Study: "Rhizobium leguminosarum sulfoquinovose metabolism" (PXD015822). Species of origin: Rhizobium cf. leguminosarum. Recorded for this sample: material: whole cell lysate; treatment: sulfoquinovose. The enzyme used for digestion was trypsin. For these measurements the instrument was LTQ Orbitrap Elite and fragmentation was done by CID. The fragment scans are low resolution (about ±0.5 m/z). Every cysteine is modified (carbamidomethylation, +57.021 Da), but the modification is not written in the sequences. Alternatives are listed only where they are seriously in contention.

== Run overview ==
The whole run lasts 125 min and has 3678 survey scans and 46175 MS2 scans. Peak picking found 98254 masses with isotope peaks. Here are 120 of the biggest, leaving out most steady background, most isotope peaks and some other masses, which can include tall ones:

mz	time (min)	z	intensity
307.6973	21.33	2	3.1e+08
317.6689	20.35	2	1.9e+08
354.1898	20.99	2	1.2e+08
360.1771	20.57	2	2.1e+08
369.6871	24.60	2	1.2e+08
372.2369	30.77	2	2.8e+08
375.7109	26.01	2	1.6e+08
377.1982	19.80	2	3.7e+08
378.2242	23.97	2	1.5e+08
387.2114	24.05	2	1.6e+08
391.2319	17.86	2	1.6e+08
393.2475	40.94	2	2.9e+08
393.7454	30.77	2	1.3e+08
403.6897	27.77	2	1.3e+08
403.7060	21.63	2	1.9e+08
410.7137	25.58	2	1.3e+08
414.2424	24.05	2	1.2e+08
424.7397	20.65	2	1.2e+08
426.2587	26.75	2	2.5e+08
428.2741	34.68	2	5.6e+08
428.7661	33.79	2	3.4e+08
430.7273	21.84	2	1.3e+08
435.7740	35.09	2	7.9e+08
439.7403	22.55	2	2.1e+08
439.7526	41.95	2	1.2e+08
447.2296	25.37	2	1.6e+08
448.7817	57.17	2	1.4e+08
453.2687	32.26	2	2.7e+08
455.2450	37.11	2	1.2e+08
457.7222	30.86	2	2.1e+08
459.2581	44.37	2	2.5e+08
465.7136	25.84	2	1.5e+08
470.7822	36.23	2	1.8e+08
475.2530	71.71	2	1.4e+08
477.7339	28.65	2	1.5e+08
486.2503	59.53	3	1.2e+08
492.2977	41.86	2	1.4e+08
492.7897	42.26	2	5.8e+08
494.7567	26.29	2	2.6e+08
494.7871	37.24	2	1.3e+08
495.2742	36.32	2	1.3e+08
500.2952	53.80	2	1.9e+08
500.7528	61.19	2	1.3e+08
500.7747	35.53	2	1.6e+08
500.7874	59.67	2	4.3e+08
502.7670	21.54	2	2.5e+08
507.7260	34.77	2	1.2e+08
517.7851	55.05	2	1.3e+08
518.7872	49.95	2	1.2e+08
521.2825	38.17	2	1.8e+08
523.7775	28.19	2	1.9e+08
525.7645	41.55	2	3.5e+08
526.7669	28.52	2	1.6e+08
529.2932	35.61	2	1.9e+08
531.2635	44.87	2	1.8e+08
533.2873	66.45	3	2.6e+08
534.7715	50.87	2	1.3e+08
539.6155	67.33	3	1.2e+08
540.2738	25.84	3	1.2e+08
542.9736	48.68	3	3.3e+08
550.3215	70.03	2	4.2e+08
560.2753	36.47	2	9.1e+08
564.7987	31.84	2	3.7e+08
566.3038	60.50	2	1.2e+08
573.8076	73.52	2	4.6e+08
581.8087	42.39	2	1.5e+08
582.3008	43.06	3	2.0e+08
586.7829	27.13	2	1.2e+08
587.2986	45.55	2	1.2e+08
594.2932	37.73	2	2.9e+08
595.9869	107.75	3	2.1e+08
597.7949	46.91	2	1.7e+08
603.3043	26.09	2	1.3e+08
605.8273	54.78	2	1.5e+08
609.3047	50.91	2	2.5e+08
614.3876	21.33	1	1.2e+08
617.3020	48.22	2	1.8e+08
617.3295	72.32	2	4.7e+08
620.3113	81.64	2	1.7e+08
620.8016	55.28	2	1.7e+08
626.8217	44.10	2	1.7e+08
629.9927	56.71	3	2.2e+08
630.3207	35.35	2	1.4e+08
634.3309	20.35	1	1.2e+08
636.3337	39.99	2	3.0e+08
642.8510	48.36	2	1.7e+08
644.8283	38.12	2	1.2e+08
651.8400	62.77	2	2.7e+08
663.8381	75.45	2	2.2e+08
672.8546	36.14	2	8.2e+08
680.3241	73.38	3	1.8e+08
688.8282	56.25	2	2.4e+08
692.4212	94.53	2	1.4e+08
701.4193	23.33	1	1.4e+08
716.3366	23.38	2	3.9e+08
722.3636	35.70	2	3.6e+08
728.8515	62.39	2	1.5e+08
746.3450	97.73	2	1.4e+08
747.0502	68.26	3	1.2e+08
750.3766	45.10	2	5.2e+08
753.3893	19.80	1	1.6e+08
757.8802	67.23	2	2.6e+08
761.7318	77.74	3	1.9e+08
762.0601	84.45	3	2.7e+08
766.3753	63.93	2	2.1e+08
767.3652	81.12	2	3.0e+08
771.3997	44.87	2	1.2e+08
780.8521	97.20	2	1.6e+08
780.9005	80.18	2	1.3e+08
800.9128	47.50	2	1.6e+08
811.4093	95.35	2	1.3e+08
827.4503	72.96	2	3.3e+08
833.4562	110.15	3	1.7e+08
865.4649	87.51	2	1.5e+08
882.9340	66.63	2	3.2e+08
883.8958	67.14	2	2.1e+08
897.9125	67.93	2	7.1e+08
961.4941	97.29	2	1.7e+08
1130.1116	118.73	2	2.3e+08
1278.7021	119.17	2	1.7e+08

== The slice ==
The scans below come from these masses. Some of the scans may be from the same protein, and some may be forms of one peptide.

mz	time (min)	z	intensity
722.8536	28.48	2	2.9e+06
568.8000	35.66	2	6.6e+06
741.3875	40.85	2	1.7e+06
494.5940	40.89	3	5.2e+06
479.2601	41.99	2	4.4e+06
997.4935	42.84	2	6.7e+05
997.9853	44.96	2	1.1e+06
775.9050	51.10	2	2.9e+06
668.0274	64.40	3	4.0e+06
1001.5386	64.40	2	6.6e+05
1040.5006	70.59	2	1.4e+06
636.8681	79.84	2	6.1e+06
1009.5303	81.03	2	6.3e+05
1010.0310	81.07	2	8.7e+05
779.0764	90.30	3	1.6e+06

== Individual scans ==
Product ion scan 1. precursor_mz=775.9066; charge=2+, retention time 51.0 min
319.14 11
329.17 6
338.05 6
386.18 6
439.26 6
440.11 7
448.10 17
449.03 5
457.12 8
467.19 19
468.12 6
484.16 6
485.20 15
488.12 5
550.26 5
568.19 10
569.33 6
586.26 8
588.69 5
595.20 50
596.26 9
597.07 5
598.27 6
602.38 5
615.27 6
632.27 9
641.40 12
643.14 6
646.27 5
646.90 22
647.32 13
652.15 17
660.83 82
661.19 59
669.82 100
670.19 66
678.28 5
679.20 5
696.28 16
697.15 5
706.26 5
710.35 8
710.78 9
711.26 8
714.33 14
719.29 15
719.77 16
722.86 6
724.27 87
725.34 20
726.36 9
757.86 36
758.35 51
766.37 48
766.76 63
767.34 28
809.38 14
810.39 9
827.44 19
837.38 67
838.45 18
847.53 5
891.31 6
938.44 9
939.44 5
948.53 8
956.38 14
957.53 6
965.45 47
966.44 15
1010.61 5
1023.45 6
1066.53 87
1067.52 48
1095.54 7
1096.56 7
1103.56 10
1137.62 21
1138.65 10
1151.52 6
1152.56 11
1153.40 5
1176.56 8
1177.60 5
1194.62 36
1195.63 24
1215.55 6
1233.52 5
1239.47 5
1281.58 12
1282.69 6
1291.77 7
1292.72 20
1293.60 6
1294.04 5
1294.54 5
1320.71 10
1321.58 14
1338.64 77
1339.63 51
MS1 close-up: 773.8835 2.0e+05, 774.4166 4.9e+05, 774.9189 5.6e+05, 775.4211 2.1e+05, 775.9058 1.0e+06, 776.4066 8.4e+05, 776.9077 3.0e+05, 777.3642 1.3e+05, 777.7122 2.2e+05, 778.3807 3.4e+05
Ion assignments:
  319.14 y3
  329.17 a4
  386.18 a5
  448.10 y4
  449.03 y4 13C
  467.19 b6-H2O
  468.12 b6-H2O 13C
  485.20 b6
  586.26 b7
  595.20 y5
  596.26 y5 13C
  641.40 y12^2+
  669.82 y13^2+
  696.28 b8-H2O
  697.15 b8-H2O 13C
  706.26 y6-H2O
  714.33 b8
  719.29 y14^2+
  724.27 y6
  725.34 y6 13C
  766.76 precursor-H2O^2+
  809.38 b9-H2O
  827.44 b9
  837.38 y7
  838.45 y7 13C
  938.44 b10-H2O
  948.53 y8-NH3
  956.38 b10
  957.53 b10 13C
  965.45 y8
  966.44 y8 13C
  1066.53 y9
  1067.52 y9 13C
  1103.56 b11
  1137.62 y10
  1138.65 y10 13C
  1176.56 y11-H2O
  1194.62 y11
  1195.63 y11 13C
  1215.55 b12-NH3
  1281.58 y12
  1282.69 y12 13C
  1321.58 y13-NH3
  1338.64 y13
  1339.63 y13 13C
Sequence: LVGSGATQIEFETAK - 99%
From: Efflux RND transporter periplasmic adaptor subunit (HLI17_03510, A0A7Y2R180, Rhizobium laguerreae)

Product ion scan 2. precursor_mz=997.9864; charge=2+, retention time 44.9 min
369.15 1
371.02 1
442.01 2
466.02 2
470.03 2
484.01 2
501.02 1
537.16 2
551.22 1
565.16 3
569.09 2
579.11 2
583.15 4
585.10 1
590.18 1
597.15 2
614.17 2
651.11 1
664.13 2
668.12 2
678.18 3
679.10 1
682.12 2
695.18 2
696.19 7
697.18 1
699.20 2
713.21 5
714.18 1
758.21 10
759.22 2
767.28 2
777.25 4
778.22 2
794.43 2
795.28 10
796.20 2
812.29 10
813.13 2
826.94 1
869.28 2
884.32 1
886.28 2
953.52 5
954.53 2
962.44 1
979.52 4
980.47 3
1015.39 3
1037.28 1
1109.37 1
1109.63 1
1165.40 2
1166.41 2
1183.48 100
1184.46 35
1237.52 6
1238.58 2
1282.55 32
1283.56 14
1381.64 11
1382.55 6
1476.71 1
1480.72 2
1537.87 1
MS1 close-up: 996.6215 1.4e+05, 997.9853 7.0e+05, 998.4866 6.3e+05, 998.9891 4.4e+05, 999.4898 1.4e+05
Ion assignments:
  590.18 y6
  597.15 b6-NH3
  695.18 b7-H2O
  696.19 b7-NH3
  697.18 b7-NH3 13C
  713.21 b7
  714.18 b7 13C
  758.21 y8
  759.22 y8 13C
  794.43 b8-H2O
  795.28 b8-NH3
  796.20 b8-NH3 13C
  812.29 b8
  813.13 b8 13C
  869.28 y9-NH3
  886.28 y9
  980.47 b10
  1015.39 y10
  1165.40 y12-H2O
  1183.48 y12
  1184.46 y12 13C
  1237.52 b12
  1238.58 b12 13C
  1282.55 y13
  1283.56 y13 13C
  1381.64 y14
  1382.55 y14 13C
  1480.72 y15
Sequence: INDN(deam)GVVVPAEQPAAGDAEK - 95%
From: Efflux RND transporter periplasmic adaptor subunit (HLI17_03510, A0A7Y2R180, Rhizobium laguerreae)

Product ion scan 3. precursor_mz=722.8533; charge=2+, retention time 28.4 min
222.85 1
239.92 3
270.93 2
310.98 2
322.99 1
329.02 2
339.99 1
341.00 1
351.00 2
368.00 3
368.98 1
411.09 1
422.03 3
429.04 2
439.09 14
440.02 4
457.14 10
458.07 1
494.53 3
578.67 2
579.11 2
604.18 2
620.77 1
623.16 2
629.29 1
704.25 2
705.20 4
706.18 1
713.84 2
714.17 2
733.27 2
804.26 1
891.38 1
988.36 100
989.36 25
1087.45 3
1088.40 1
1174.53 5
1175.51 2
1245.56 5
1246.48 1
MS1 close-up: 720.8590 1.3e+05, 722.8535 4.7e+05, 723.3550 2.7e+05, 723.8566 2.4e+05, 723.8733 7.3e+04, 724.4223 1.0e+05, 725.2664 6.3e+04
Ion assignments:
  429.04 a5
  439.09 b5-H2O
  457.14 b5
  458.07 b5 13C
  494.53 y9^2+
  578.67 y11-H2O^2+
  604.18 y5
  733.27 y6
  988.36 y9
  989.36 y9 13C
  1087.45 y10
  1088.40 y10 13C
  1174.53 y11
  1175.51 y11 13C
  1245.56 y12
  1246.48 y12 13C
Sequence: AQASVPSAESNLDR - 99%
From: Efflux RND transporter periplasmic adaptor subunit (HLI17_03510, A0A7Y2R180, Rhizobium laguerreae)

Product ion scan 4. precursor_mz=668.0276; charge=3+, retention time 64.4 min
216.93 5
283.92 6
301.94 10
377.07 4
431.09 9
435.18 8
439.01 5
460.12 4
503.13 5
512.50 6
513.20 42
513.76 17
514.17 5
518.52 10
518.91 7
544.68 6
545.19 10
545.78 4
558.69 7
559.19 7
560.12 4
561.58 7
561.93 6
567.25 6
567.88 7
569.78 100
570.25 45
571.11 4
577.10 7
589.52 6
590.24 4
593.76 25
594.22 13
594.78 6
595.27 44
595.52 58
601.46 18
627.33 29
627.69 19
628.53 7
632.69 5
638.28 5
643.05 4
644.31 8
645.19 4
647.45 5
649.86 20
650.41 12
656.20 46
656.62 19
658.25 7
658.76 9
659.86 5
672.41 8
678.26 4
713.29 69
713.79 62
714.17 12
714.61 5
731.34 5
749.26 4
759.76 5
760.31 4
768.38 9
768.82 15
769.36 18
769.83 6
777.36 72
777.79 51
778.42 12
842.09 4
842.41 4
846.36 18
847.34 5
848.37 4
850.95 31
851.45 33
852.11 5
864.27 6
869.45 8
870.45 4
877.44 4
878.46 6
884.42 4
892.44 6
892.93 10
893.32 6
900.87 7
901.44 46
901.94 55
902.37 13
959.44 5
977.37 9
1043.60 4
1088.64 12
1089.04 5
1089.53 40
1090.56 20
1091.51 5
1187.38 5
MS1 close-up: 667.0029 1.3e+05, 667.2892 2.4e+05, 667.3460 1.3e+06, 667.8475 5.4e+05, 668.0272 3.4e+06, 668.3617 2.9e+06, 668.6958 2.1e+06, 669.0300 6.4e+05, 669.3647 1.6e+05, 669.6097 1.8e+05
Ion assignments:
  301.94 b3
  431.09 b4-H2O
  513.20 y9^2+
  545.19 y5
  569.78 y10^2+
  601.46 y16^3+
  627.69 y11^2+
  650.41 a6
  678.26 b6
  713.29 y13^2+
  731.34 b7-H2O
  749.26 b7
  777.36 y14^2+
  846.36 b8-H2O
  851.45 y15^2+
  864.27 b8
  869.45 y8
  870.45 y8 13C
  901.94 y16^2+
  977.37 b9
Sequence: AETFQTADIRPQVSGLIR - 99%
From: Efflux RND transporter periplasmic adaptor subunit (HLI17_03510, A0A7Y2R180, Rhizobium laguerreae)

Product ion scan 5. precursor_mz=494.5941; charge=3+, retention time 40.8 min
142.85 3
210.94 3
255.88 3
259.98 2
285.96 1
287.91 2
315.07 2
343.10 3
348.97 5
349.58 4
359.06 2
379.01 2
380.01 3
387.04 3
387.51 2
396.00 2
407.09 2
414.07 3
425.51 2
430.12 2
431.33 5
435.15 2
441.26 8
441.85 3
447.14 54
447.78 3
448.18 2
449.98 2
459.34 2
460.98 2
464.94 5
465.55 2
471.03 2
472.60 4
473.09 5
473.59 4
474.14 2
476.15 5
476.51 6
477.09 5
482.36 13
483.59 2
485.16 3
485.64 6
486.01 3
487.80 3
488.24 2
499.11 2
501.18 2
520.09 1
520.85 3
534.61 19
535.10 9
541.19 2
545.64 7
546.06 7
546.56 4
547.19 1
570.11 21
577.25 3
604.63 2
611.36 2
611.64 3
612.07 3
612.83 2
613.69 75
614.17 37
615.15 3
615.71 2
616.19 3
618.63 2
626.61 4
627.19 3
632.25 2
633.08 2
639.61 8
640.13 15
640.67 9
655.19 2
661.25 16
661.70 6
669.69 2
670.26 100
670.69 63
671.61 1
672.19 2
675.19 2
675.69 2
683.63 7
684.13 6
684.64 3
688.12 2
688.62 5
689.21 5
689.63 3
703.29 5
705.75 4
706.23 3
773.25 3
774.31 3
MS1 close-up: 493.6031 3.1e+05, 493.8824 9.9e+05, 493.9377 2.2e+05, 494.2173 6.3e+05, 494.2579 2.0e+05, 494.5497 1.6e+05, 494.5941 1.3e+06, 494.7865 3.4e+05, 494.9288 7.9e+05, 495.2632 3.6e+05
Ion assignments:
  343.10 b4
  447.14 y12^3+
  534.61 y9^2+
  570.11 y10^2+
  613.69 y11^2+
  661.25 y12-H2O^2+
  670.26 y12^2+
Sequence: AALSAAQIDLDHTR - 90%
From: Efflux RND transporter periplasmic adaptor subunit (HLI17_03510, A0A7Y2R180, Rhizobium laguerreae)

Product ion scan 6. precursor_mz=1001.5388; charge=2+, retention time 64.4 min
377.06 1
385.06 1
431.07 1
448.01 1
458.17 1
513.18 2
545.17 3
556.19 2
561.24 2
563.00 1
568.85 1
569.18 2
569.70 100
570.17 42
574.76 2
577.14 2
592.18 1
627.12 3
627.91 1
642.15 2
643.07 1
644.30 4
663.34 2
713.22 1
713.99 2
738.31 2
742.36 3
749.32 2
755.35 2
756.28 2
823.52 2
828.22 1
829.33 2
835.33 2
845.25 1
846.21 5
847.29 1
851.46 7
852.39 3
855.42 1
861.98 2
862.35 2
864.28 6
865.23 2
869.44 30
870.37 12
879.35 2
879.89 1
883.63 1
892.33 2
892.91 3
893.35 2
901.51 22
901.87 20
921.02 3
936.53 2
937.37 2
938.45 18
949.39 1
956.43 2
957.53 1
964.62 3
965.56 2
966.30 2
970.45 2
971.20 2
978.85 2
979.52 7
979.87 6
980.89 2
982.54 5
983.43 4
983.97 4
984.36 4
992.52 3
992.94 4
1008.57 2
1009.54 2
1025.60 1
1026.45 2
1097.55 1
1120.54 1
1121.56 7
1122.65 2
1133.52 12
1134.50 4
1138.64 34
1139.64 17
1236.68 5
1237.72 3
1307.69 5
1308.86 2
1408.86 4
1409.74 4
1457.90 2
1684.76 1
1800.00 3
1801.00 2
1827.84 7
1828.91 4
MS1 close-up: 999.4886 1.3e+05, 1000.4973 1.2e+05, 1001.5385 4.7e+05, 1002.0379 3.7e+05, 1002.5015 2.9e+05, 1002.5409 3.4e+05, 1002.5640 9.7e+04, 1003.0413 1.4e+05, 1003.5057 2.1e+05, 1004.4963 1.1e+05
The same neutral mass as scan 4, in a different charge state and at about the same time. The peaks in common include that scan's b8, y5, y8, y9^2+, y10^2+ and y16^2+.
Ion assignments:
  513.18 y9^2+
  545.17 y5
  569.70 y10^2+
  644.30 y6
  755.35 y7-NH3
  846.21 b8-H2O
  851.46 y8-H2O
  864.28 b8
  865.23 b8 13C
  869.44 y8
  870.37 y8 13C
  901.51 y16^2+
  992.52 precursor-H2O^2+
  1008.57 y9-NH3
  1009.54 y9-NH3 13C
  1121.56 y10-NH3
  1122.65 y10-NH3 13C
  1133.52 b10
  1134.50 b10 13C
  1138.64 y10
  1139.64 y10 13C
  1236.68 y11-NH3
  1237.72 y11-NH3 13C
  1307.69 y12-NH3
  1308.86 y12-NH3 13C
  1827.84 b17
  1828.91 b17 13C
Sequence: AETFQTADIRPQVSGLIR - 99%
From: Efflux RND transporter periplasmic adaptor subunit (HLI17_03510, A0A7Y2R180, Rhizobium laguerreae)

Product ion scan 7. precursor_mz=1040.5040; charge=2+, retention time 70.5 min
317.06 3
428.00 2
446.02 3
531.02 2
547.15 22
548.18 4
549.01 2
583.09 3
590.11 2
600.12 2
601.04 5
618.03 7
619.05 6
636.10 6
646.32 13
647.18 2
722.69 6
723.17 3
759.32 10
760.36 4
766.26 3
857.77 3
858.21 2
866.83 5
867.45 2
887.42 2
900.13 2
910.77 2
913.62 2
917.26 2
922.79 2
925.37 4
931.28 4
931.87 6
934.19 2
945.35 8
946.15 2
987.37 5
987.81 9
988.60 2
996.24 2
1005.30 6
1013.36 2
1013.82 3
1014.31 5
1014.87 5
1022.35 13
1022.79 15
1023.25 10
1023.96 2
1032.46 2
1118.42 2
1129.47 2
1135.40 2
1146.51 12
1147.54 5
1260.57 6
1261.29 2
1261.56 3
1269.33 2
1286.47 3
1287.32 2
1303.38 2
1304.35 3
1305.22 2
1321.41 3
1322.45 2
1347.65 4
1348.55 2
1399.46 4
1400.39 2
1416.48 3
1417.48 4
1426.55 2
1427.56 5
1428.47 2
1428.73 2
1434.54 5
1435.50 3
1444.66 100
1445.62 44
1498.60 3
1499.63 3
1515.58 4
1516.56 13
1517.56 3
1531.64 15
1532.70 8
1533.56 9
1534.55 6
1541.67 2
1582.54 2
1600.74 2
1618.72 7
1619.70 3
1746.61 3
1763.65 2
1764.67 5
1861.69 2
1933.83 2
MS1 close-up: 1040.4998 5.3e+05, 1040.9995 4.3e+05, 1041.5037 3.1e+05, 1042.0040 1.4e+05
Ion assignments:
  317.06 y3
  446.02 y4
  547.15 y5
  548.18 y5 13C
  636.10 b6
  646.32 y6
  647.18 y6 13C
  759.32 y7
  760.36 y7 13C
  766.26 y14^2+
  866.83 y16^2+
  917.26 b9-NH3
  931.28 y17^2+
  934.19 b9
  945.35 y8
  946.15 y8 13C
  1032.46 y9
  1129.47 y10-NH3
  1135.40 b11
  1146.51 y10
  1147.54 y10 13C
  1260.57 y11
  1303.38 b12-H2O
  1304.35 b12-NH3
  1305.22 b12-NH3 13C
  1321.41 b12
  1322.45 b12 13C
  1347.65 y12
  1348.55 y12 13C
  1416.48 b13-H2O
  1417.48 b13-NH3
  1426.55 y13-H2O
  1427.56 y13-NH3
  1428.47 y13-NH3 13C
  1434.54 b13
  1435.50 b13 13C
  1444.66 y13
  1445.62 y13 13C
  1515.58 b14-H2O
  1516.56 b14-NH3
  1517.56 b14-NH3 13C
  1531.64 y14
  1532.70 y14 13C
  1533.56 b14
  1534.55 b14 13C
  1600.74 y15-H2O
  1618.72 y15
  1619.70 y15 13C
  1746.61 b16-NH3
  1763.65 b16
  1861.69 y17
  1933.83 b18
Sequence: AFENSSPSNNSWLVTEGIK - 99%
From: Efflux RND transporter periplasmic adaptor subunit (HLI17_03510, A0A7Y2R180, Rhizobium laguerreae)

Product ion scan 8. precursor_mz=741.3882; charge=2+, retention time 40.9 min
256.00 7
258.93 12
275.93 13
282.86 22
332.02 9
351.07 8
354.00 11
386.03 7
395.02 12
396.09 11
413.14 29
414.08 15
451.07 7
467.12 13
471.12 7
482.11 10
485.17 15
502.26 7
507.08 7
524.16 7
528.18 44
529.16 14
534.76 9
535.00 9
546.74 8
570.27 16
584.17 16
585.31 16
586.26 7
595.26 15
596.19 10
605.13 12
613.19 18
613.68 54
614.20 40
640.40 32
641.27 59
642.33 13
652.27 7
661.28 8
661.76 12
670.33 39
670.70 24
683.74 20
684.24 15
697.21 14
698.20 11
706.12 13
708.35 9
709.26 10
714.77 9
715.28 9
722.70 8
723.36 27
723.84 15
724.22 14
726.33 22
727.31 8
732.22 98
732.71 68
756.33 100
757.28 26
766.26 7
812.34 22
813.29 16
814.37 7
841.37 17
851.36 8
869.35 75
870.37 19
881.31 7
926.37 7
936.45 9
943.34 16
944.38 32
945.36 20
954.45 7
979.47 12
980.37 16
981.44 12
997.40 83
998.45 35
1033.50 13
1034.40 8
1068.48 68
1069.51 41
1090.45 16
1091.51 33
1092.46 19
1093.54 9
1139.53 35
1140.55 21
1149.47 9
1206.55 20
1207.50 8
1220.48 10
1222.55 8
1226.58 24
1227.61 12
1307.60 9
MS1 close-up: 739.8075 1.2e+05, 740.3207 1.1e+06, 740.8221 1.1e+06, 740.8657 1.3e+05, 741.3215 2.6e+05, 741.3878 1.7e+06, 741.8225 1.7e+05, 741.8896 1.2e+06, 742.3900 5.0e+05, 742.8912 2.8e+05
Same neutral mass as scan 5, in a different charge state and at about the same time. Shared peaks include that scan's y9^2+, y10^2+, y11^2+ and y12^2+.
Ion assignments:
  256.00 b3
  413.14 y3
  467.12 b6-H2O
  485.17 b6
  528.18 y4
  529.16 y4 13C
  534.76 y9^2+
  570.27 y10^2+
  595.26 b7-H2O
  613.19 b7
  613.68 y11^2+
  641.27 y5
  642.33 y5 13C
  661.28 y12-H2O^2+
  670.33 y12^2+
  708.35 b8-H2O
  726.33 b8
  727.31 b8 13C
  732.22 precursor-H2O^2+
  756.33 y6
  757.28 y6 13C
  841.37 b9
  851.36 y7-H2O
  869.35 y7
  870.37 y7 13C
  936.45 b10-H2O
  954.45 b10
  979.47 y8-H2O
  980.37 y8-NH3
  981.44 y8-NH3 13C
  997.40 y8
  998.45 y8 13C
  1068.48 y9
  1139.53 y10
  1140.55 y10 13C
  1206.55 b12
  1207.50 b12 13C
  1226.58 y11
  1227.61 y11 13C
  1307.60 b13
Sequence: AALSAAQIDLDHTR - 99%
From: Efflux RND transporter periplasmic adaptor subunit (HLI17_03510, A0A7Y2R180, Rhizobium laguerreae)

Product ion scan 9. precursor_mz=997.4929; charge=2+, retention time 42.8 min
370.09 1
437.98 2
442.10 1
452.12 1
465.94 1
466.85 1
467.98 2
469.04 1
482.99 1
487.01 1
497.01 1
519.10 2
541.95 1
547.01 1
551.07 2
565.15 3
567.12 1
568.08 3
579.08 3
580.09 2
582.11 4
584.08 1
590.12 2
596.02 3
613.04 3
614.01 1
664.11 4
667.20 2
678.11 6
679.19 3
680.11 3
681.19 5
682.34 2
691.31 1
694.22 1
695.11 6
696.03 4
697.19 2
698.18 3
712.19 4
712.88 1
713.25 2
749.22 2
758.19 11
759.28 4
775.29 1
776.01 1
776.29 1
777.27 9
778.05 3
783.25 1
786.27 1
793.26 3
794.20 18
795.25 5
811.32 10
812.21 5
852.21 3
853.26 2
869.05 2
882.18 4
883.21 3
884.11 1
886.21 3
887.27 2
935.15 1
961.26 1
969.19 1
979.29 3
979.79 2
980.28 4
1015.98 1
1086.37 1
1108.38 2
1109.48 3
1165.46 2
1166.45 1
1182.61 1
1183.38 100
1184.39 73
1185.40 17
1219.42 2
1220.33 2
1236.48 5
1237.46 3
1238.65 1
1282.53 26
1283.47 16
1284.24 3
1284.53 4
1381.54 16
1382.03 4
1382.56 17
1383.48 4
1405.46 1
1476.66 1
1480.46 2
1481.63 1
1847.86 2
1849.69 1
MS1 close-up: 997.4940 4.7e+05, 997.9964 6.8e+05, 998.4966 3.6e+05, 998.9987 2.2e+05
Against scan 2, the neutral mass is about 0.99 Da lighter. The peaks in common include scan 2's y6, y8, y9, y12, y13 and y14.
Ion assignments:
  590.12 y6
  596.02 b6-NH3
  613.04 b6
  695.11 b7-NH3
  712.19 b7
  758.19 y8
  759.28 y8 13C
  793.26 b8-H2O
  794.20 b8-NH3
  795.25 b8-NH3 13C
  811.32 b8
  812.21 b8 13C
  886.21 y9
  887.27 y9 13C
  979.29 b10
  1165.46 y12-H2O
  1183.38 y12
  1184.39 y12 13C
  1219.42 b12-NH3
  1220.33 b12-NH3 13C
  1236.48 b12
  1237.46 b12 13C
  1282.53 y13
  1283.47 y13 13C
  1381.54 y14
Sequence: INDNGVVVPAEQPAAGDAEK - 99%
From: Efflux RND transporter periplasmic adaptor subunit (HLI17_03510, A0A7Y2R180, Rhizobium laguerreae)

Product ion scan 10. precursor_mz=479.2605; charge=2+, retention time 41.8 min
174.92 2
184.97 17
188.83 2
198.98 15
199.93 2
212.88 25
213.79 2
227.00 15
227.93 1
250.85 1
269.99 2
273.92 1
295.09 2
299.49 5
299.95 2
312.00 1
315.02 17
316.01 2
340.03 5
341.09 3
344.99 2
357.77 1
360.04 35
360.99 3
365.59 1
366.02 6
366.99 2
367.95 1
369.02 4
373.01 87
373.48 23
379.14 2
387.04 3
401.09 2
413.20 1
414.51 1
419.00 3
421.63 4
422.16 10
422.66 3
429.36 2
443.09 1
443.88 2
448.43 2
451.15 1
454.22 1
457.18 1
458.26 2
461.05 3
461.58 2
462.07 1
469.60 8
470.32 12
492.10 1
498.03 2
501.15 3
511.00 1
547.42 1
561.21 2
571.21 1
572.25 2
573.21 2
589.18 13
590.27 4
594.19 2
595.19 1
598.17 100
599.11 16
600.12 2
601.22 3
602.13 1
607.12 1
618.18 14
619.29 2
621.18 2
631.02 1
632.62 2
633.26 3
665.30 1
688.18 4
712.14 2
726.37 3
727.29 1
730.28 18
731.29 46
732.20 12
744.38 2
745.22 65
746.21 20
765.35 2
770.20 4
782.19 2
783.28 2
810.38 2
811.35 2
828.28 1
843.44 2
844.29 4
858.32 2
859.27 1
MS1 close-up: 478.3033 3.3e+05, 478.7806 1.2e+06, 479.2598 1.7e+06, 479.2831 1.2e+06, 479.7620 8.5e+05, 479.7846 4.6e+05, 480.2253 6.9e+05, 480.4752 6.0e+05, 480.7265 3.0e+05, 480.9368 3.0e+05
Ion assignments:
  184.97 a2
  212.88 b2
  299.49 y5^2+
  360.04 b3
  360.99 b3 13C
  369.02 y3-H2O
  373.01 y6^2+
  387.04 y3
  470.32 precursor-H2O^2+
  501.15 y4
  598.17 y5
  599.11 y5 13C
  745.22 y6
  746.21 y6 13C
Sequence: VLFPNPDR - 95%
From: Efflux RND transporter periplasmic adaptor subunit (HLI17_03510, A0A7Y2R180, Rhizobium laguerreae)

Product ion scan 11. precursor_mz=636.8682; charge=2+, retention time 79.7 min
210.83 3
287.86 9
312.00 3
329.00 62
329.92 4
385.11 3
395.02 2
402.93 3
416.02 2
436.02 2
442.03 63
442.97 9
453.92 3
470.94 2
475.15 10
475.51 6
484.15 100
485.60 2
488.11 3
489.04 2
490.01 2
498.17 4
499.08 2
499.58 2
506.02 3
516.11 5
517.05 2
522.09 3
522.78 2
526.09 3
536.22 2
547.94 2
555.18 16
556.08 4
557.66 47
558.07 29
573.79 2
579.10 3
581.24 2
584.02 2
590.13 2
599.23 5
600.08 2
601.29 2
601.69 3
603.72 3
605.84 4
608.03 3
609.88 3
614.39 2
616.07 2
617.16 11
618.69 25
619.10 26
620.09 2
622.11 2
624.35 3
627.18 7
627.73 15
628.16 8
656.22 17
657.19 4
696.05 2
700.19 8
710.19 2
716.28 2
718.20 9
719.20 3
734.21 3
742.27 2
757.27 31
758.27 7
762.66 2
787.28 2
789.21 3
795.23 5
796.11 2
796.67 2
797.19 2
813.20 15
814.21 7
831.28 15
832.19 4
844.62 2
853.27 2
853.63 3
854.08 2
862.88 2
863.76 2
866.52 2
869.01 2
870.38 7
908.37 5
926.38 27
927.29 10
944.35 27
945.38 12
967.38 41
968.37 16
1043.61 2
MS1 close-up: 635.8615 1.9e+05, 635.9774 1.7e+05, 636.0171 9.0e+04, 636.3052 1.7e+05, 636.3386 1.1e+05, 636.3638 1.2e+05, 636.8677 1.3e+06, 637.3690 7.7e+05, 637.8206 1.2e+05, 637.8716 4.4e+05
Ion assignments:
  287.86 b3-H2O
  312.00 y3-NH3
  329.00 y3
  385.11 b4-H2O
  402.93 b4
  442.03 y4
  442.97 y4 13C
  475.15 y9-H2O^2+
  484.15 y9^2+
  488.11 a5
  498.17 b5-H2O
  516.11 b5
  517.05 b5 13C
  555.18 y5
  556.08 y5 13C
  557.66 y10^2+
  617.16 b6
  627.73 precursor-H2O^2+
  656.22 y6
  657.19 y6 13C
  700.19 b7-H2O
  718.20 b7
  719.20 b7 13C
  757.27 y7
  758.27 y7 13C
  813.20 b8-H2O
  814.21 b8-H2O 13C
  831.28 b8
  832.19 b8 13C
  870.38 y8
  926.38 b9-H2O
  927.29 b9-H2O 13C
  944.35 b9
  945.38 b9 13C
  967.38 y9
  968.37 y9 13C
Sequence: GTFPITTILPGR - 99%
From: Efflux RND transporter periplasmic adaptor subunit (HLI17_03510, A0A7Y2R180, Rhizobium laguerreae)

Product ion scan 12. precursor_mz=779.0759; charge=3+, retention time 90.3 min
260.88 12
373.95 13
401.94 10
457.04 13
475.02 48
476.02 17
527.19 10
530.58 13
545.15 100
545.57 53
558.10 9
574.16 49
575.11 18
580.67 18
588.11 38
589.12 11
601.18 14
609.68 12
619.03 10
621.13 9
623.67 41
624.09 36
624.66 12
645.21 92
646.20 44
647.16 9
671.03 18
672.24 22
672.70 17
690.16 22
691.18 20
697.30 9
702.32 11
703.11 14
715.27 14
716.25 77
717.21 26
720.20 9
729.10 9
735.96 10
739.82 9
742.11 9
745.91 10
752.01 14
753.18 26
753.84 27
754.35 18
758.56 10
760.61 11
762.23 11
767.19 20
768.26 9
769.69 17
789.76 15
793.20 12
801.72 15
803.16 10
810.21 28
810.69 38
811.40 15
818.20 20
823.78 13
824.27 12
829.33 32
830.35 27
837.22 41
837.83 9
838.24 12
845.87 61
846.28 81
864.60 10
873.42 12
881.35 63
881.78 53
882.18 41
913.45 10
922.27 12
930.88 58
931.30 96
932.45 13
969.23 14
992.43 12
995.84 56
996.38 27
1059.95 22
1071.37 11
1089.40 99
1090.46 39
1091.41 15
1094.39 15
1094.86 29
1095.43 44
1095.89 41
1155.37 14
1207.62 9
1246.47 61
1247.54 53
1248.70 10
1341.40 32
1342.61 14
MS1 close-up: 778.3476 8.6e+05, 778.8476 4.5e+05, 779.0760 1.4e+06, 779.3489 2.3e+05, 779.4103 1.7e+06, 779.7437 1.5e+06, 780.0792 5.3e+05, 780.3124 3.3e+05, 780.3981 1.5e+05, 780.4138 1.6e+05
Ion assignments:
  475.02 y4
  476.02 y4 13C
  527.19 b5
  545.15 y10^2+
  574.16 y5
  575.11 y5 13C
  580.67 y11^2+
  588.11 b10^2+
  623.67 b11^2+
  645.21 y6
  646.20 y6 13C
  672.70 b12^2+
  690.16 b6
  716.25 y7
  717.21 y7 13C
  753.84 b13^2+
  810.69 b14^2+
  818.20 b7
  823.78 y15^2+
  829.33 y8
  846.28 b15^2+
  881.35 b16^2+
  930.88 b17^2+
  992.43 y9
  995.84 b18^2+
  1089.40 y10
  1090.46 y10 13C
  1095.43 b20^2+
  1246.47 b11
  1247.54 b11 13C
Sequence: KGDLLYQIEDAPYIAAVEQAK - 99%
From: Efflux RND transporter periplasmic adaptor subunit (HLI17_03510, A0A7Y2R180, Rhizobium laguerreae)

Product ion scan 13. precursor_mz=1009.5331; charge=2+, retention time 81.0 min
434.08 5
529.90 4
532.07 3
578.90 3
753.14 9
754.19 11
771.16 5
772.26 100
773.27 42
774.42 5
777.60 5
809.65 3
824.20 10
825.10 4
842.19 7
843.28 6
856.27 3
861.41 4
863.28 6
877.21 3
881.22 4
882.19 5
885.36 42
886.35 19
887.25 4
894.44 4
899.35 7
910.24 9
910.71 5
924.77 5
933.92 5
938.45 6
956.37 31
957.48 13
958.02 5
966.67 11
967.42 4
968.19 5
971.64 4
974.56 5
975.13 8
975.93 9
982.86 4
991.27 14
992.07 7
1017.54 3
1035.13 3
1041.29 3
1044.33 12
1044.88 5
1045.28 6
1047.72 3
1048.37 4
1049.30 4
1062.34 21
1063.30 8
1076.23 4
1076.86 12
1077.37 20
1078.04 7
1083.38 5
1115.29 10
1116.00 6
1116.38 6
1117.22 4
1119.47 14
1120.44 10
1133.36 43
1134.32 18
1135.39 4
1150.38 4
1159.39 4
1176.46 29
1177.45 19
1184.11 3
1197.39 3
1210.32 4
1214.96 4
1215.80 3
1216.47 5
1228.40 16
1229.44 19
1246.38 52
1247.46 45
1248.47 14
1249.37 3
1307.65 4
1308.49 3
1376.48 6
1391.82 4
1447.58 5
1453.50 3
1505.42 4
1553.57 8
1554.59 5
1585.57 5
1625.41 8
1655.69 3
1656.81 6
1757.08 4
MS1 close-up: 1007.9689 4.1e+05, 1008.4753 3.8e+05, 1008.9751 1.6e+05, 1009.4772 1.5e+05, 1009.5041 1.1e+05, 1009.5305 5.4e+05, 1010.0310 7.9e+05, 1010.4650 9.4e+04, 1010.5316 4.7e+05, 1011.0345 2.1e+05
Ion assignments:
  434.08 y4
  753.14 b8-H2O
  754.19 y7-H2O or b8-NH3
  771.16 b8
  772.26 y7
  773.27 y7 13C
  824.20 b9-H2O
  825.10 b9-H2O 13C
  842.19 b9
  881.22 b10-H2O
  885.36 y8
  886.35 y8 13C
  899.35 b10
  938.45 y9-H2O
  956.37 y9
  957.48 y9 13C
  1044.33 b11-H2O
  1062.34 b11
  1063.30 b11 13C
  1115.29 b12-H2O
  1119.47 y10
  1120.44 y10 13C
  1133.36 b12
  1134.32 b12 13C
  1159.39 y11-NH3
  1176.46 y11
  1177.45 y11 13C
  1228.40 b13-H2O
  1229.44 y12-H2O or b13-NH3
  1246.38 b13
  1376.48 y13
  1447.58 y14
  1453.50 b15-H2O
  1655.69 b17
Sequence: ATVELGAEAGYALPQLATSR - 99%
From: Efflux RND transporter periplasmic adaptor subunit (HLI17_03510, A0A7Y2R180, Rhizobium laguerreae)

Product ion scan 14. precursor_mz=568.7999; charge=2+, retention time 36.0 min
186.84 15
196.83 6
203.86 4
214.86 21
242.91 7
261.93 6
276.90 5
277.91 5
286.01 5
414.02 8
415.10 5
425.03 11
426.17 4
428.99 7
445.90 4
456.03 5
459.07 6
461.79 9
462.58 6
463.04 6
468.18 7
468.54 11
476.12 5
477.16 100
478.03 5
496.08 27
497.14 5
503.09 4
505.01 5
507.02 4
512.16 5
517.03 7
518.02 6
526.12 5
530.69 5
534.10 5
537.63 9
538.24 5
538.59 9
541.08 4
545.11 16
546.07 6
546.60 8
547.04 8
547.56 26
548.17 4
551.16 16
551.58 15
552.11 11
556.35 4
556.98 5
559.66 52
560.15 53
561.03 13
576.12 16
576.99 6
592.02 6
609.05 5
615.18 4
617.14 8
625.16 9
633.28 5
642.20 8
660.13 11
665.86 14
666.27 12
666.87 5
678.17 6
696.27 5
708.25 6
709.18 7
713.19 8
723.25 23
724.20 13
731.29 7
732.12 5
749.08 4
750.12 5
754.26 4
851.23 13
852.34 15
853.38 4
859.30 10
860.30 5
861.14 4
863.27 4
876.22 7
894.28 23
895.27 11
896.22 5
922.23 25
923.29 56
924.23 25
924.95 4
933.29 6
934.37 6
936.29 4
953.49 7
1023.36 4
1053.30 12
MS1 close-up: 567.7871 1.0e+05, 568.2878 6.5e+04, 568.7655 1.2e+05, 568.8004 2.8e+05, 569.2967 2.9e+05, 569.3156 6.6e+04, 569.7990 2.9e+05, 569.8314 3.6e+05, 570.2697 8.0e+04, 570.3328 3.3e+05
Ion assignments:
  186.84 a2 or y2-NH3
  203.86 y2
  214.86 b2
  286.01 b3
  414.02 b4
  459.07 y5-H2O
  461.79 y9^2+
  477.16 y5
  478.03 y5 13C
  559.66 precursor-H2O^2+
  576.12 y6
  576.99 y6 13C
  642.20 b6-H2O
  660.13 b6
  723.25 y7
  724.20 y7 13C
  851.23 y8
  922.23 y9
  933.29 b9
  1023.36 y10
Sequence: LTAQFVSADGK - 99%
From: Efflux RND transporter periplasmic adaptor subunit (HLI17_03510, A0A7Y2R180, Rhizobium laguerreae)

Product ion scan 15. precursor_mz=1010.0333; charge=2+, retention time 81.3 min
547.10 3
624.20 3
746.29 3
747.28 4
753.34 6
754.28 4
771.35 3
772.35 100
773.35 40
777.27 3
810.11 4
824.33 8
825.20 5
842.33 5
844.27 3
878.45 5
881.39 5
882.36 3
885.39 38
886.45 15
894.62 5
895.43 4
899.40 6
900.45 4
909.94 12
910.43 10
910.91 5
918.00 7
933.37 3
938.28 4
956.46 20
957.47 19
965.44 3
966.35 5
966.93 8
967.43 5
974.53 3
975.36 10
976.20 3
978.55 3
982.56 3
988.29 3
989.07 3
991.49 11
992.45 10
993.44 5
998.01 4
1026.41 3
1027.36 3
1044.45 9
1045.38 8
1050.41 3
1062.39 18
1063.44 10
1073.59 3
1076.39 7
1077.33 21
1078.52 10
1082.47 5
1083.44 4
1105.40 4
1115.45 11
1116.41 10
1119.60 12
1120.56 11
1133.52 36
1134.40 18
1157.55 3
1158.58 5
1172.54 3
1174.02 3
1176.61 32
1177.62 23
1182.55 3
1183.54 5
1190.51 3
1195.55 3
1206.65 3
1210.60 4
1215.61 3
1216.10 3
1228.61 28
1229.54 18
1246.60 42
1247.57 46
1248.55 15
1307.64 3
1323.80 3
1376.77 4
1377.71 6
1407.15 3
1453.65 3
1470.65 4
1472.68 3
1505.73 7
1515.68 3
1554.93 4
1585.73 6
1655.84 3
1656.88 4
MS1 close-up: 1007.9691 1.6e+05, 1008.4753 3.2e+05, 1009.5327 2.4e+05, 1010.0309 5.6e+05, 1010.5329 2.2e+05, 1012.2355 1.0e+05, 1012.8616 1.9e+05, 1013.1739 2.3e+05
Compared with scan 13, this peptide measures about 1.00 Da heavier. Recurring here: scan 13's b8, b9, b10, b11, b12 and b13.
Ion assignments:
  624.20 b7-H2O
  771.35 b8
  824.33 b9-H2O
  825.20 b9-H2O 13C
  842.33 b9
  881.39 b10-H2O
  882.36 b10-H2O 13C
  886.45 y8
  899.40 b10
  900.45 b10 13C
  957.47 y9
  1044.45 b11-H2O
  1062.39 b11
  1063.44 b11 13C
  1115.45 b12-H2O
  1116.41 b12-H2O 13C
  1120.56 y10
  1133.52 b12
  1134.40 b12 13C
  1177.62 y11
  1228.61 b13-H2O
  1229.54 b13-H2O 13C
  1246.60 b13
  1377.71 y13
  1472.68 b15
  1505.73 y15
  1585.73 b16
  1656.88 b17
Sequence: ATVELGAEAGYALPQ(deam)LATSR - 70%; else ATVELGAEAGYALPQLATSR with an M+1 precursor - 20%
The 1 Da shift has two readings: isotope or deamidation.
From: Efflux RND transporter periplasmic adaptor subunit (HLI17_03510, A0A7Y2R180, Rhizobium laguerreae)

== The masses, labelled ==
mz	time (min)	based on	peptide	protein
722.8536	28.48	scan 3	AQASVPSAESNLDR	Efflux RND transporter periplasmic adaptor subunit (A0A7Y2R180)
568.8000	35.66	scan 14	LTAQFVSADGK	Efflux RND transporter periplasmic adaptor subunit (A0A7Y2R180)
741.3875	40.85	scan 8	AALSAAQIDLDHTR	Efflux RND transporter periplasmic adaptor subunit (A0A7Y2R180)
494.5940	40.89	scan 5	AALSAAQIDLDHTR	Efflux RND transporter periplasmic adaptor subunit (A0A7Y2R180)
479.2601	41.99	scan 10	VLFPNPDR	Efflux RND transporter periplasmic adaptor subunit (A0A7Y2R180)
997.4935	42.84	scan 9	INDNGVVVPAEQPAAGDAEK	Efflux RND transporter periplasmic adaptor subunit (A0A7Y2R180)
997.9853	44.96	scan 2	INDN(deam)GVVVPAEQPAAGDAEK	Efflux RND transporter periplasmic adaptor subunit (A0A7Y2R180)
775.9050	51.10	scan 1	LVGSGATQIEFETAK	Efflux RND transporter periplasmic adaptor subunit (A0A7Y2R180)
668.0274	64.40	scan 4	AETFQTADIRPQVSGLIR	Efflux RND transporter periplasmic adaptor subunit (A0A7Y2R180)
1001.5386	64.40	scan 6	AETFQTADIRPQVSGLIR	Efflux RND transporter periplasmic adaptor subunit (A0A7Y2R180)
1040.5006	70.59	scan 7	AFENSSPSNNSWLVTEGIK	Efflux RND transporter periplasmic adaptor subunit (A0A7Y2R180)
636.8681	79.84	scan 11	GTFPITTILPGR	Efflux RND transporter periplasmic adaptor subunit (A0A7Y2R180)
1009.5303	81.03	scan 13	ATVELGAEAGYALPQLATSR	Efflux RND transporter periplasmic adaptor subunit (A0A7Y2R180)
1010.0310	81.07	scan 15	ATVELGAEAGYALPQ(deam)LATSR (uncertain)	Efflux RND transporter periplasmic adaptor subunit (A0A7Y2R180)
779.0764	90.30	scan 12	KGDLLYQIEDAPYIAAVEQAK	Efflux RND transporter periplasmic adaptor subunit (A0A7Y2R180)

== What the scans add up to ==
- Scans 1, 2, 3, 4, 5, 6, 7, 8, 9, 10, 11, 12, 13, 14 and 15: 11 peptides of Efflux RND transporter periplasmic adaptor subunit (HLI17_03510, A0A7Y2R180, Rhizobium laguerreae). These scans cover residues 51-80, 92-112, 118-131, 135-149, 164-177, 279-286, 296-315, 321-331, 336-354 and 380-399 of its 403 residues.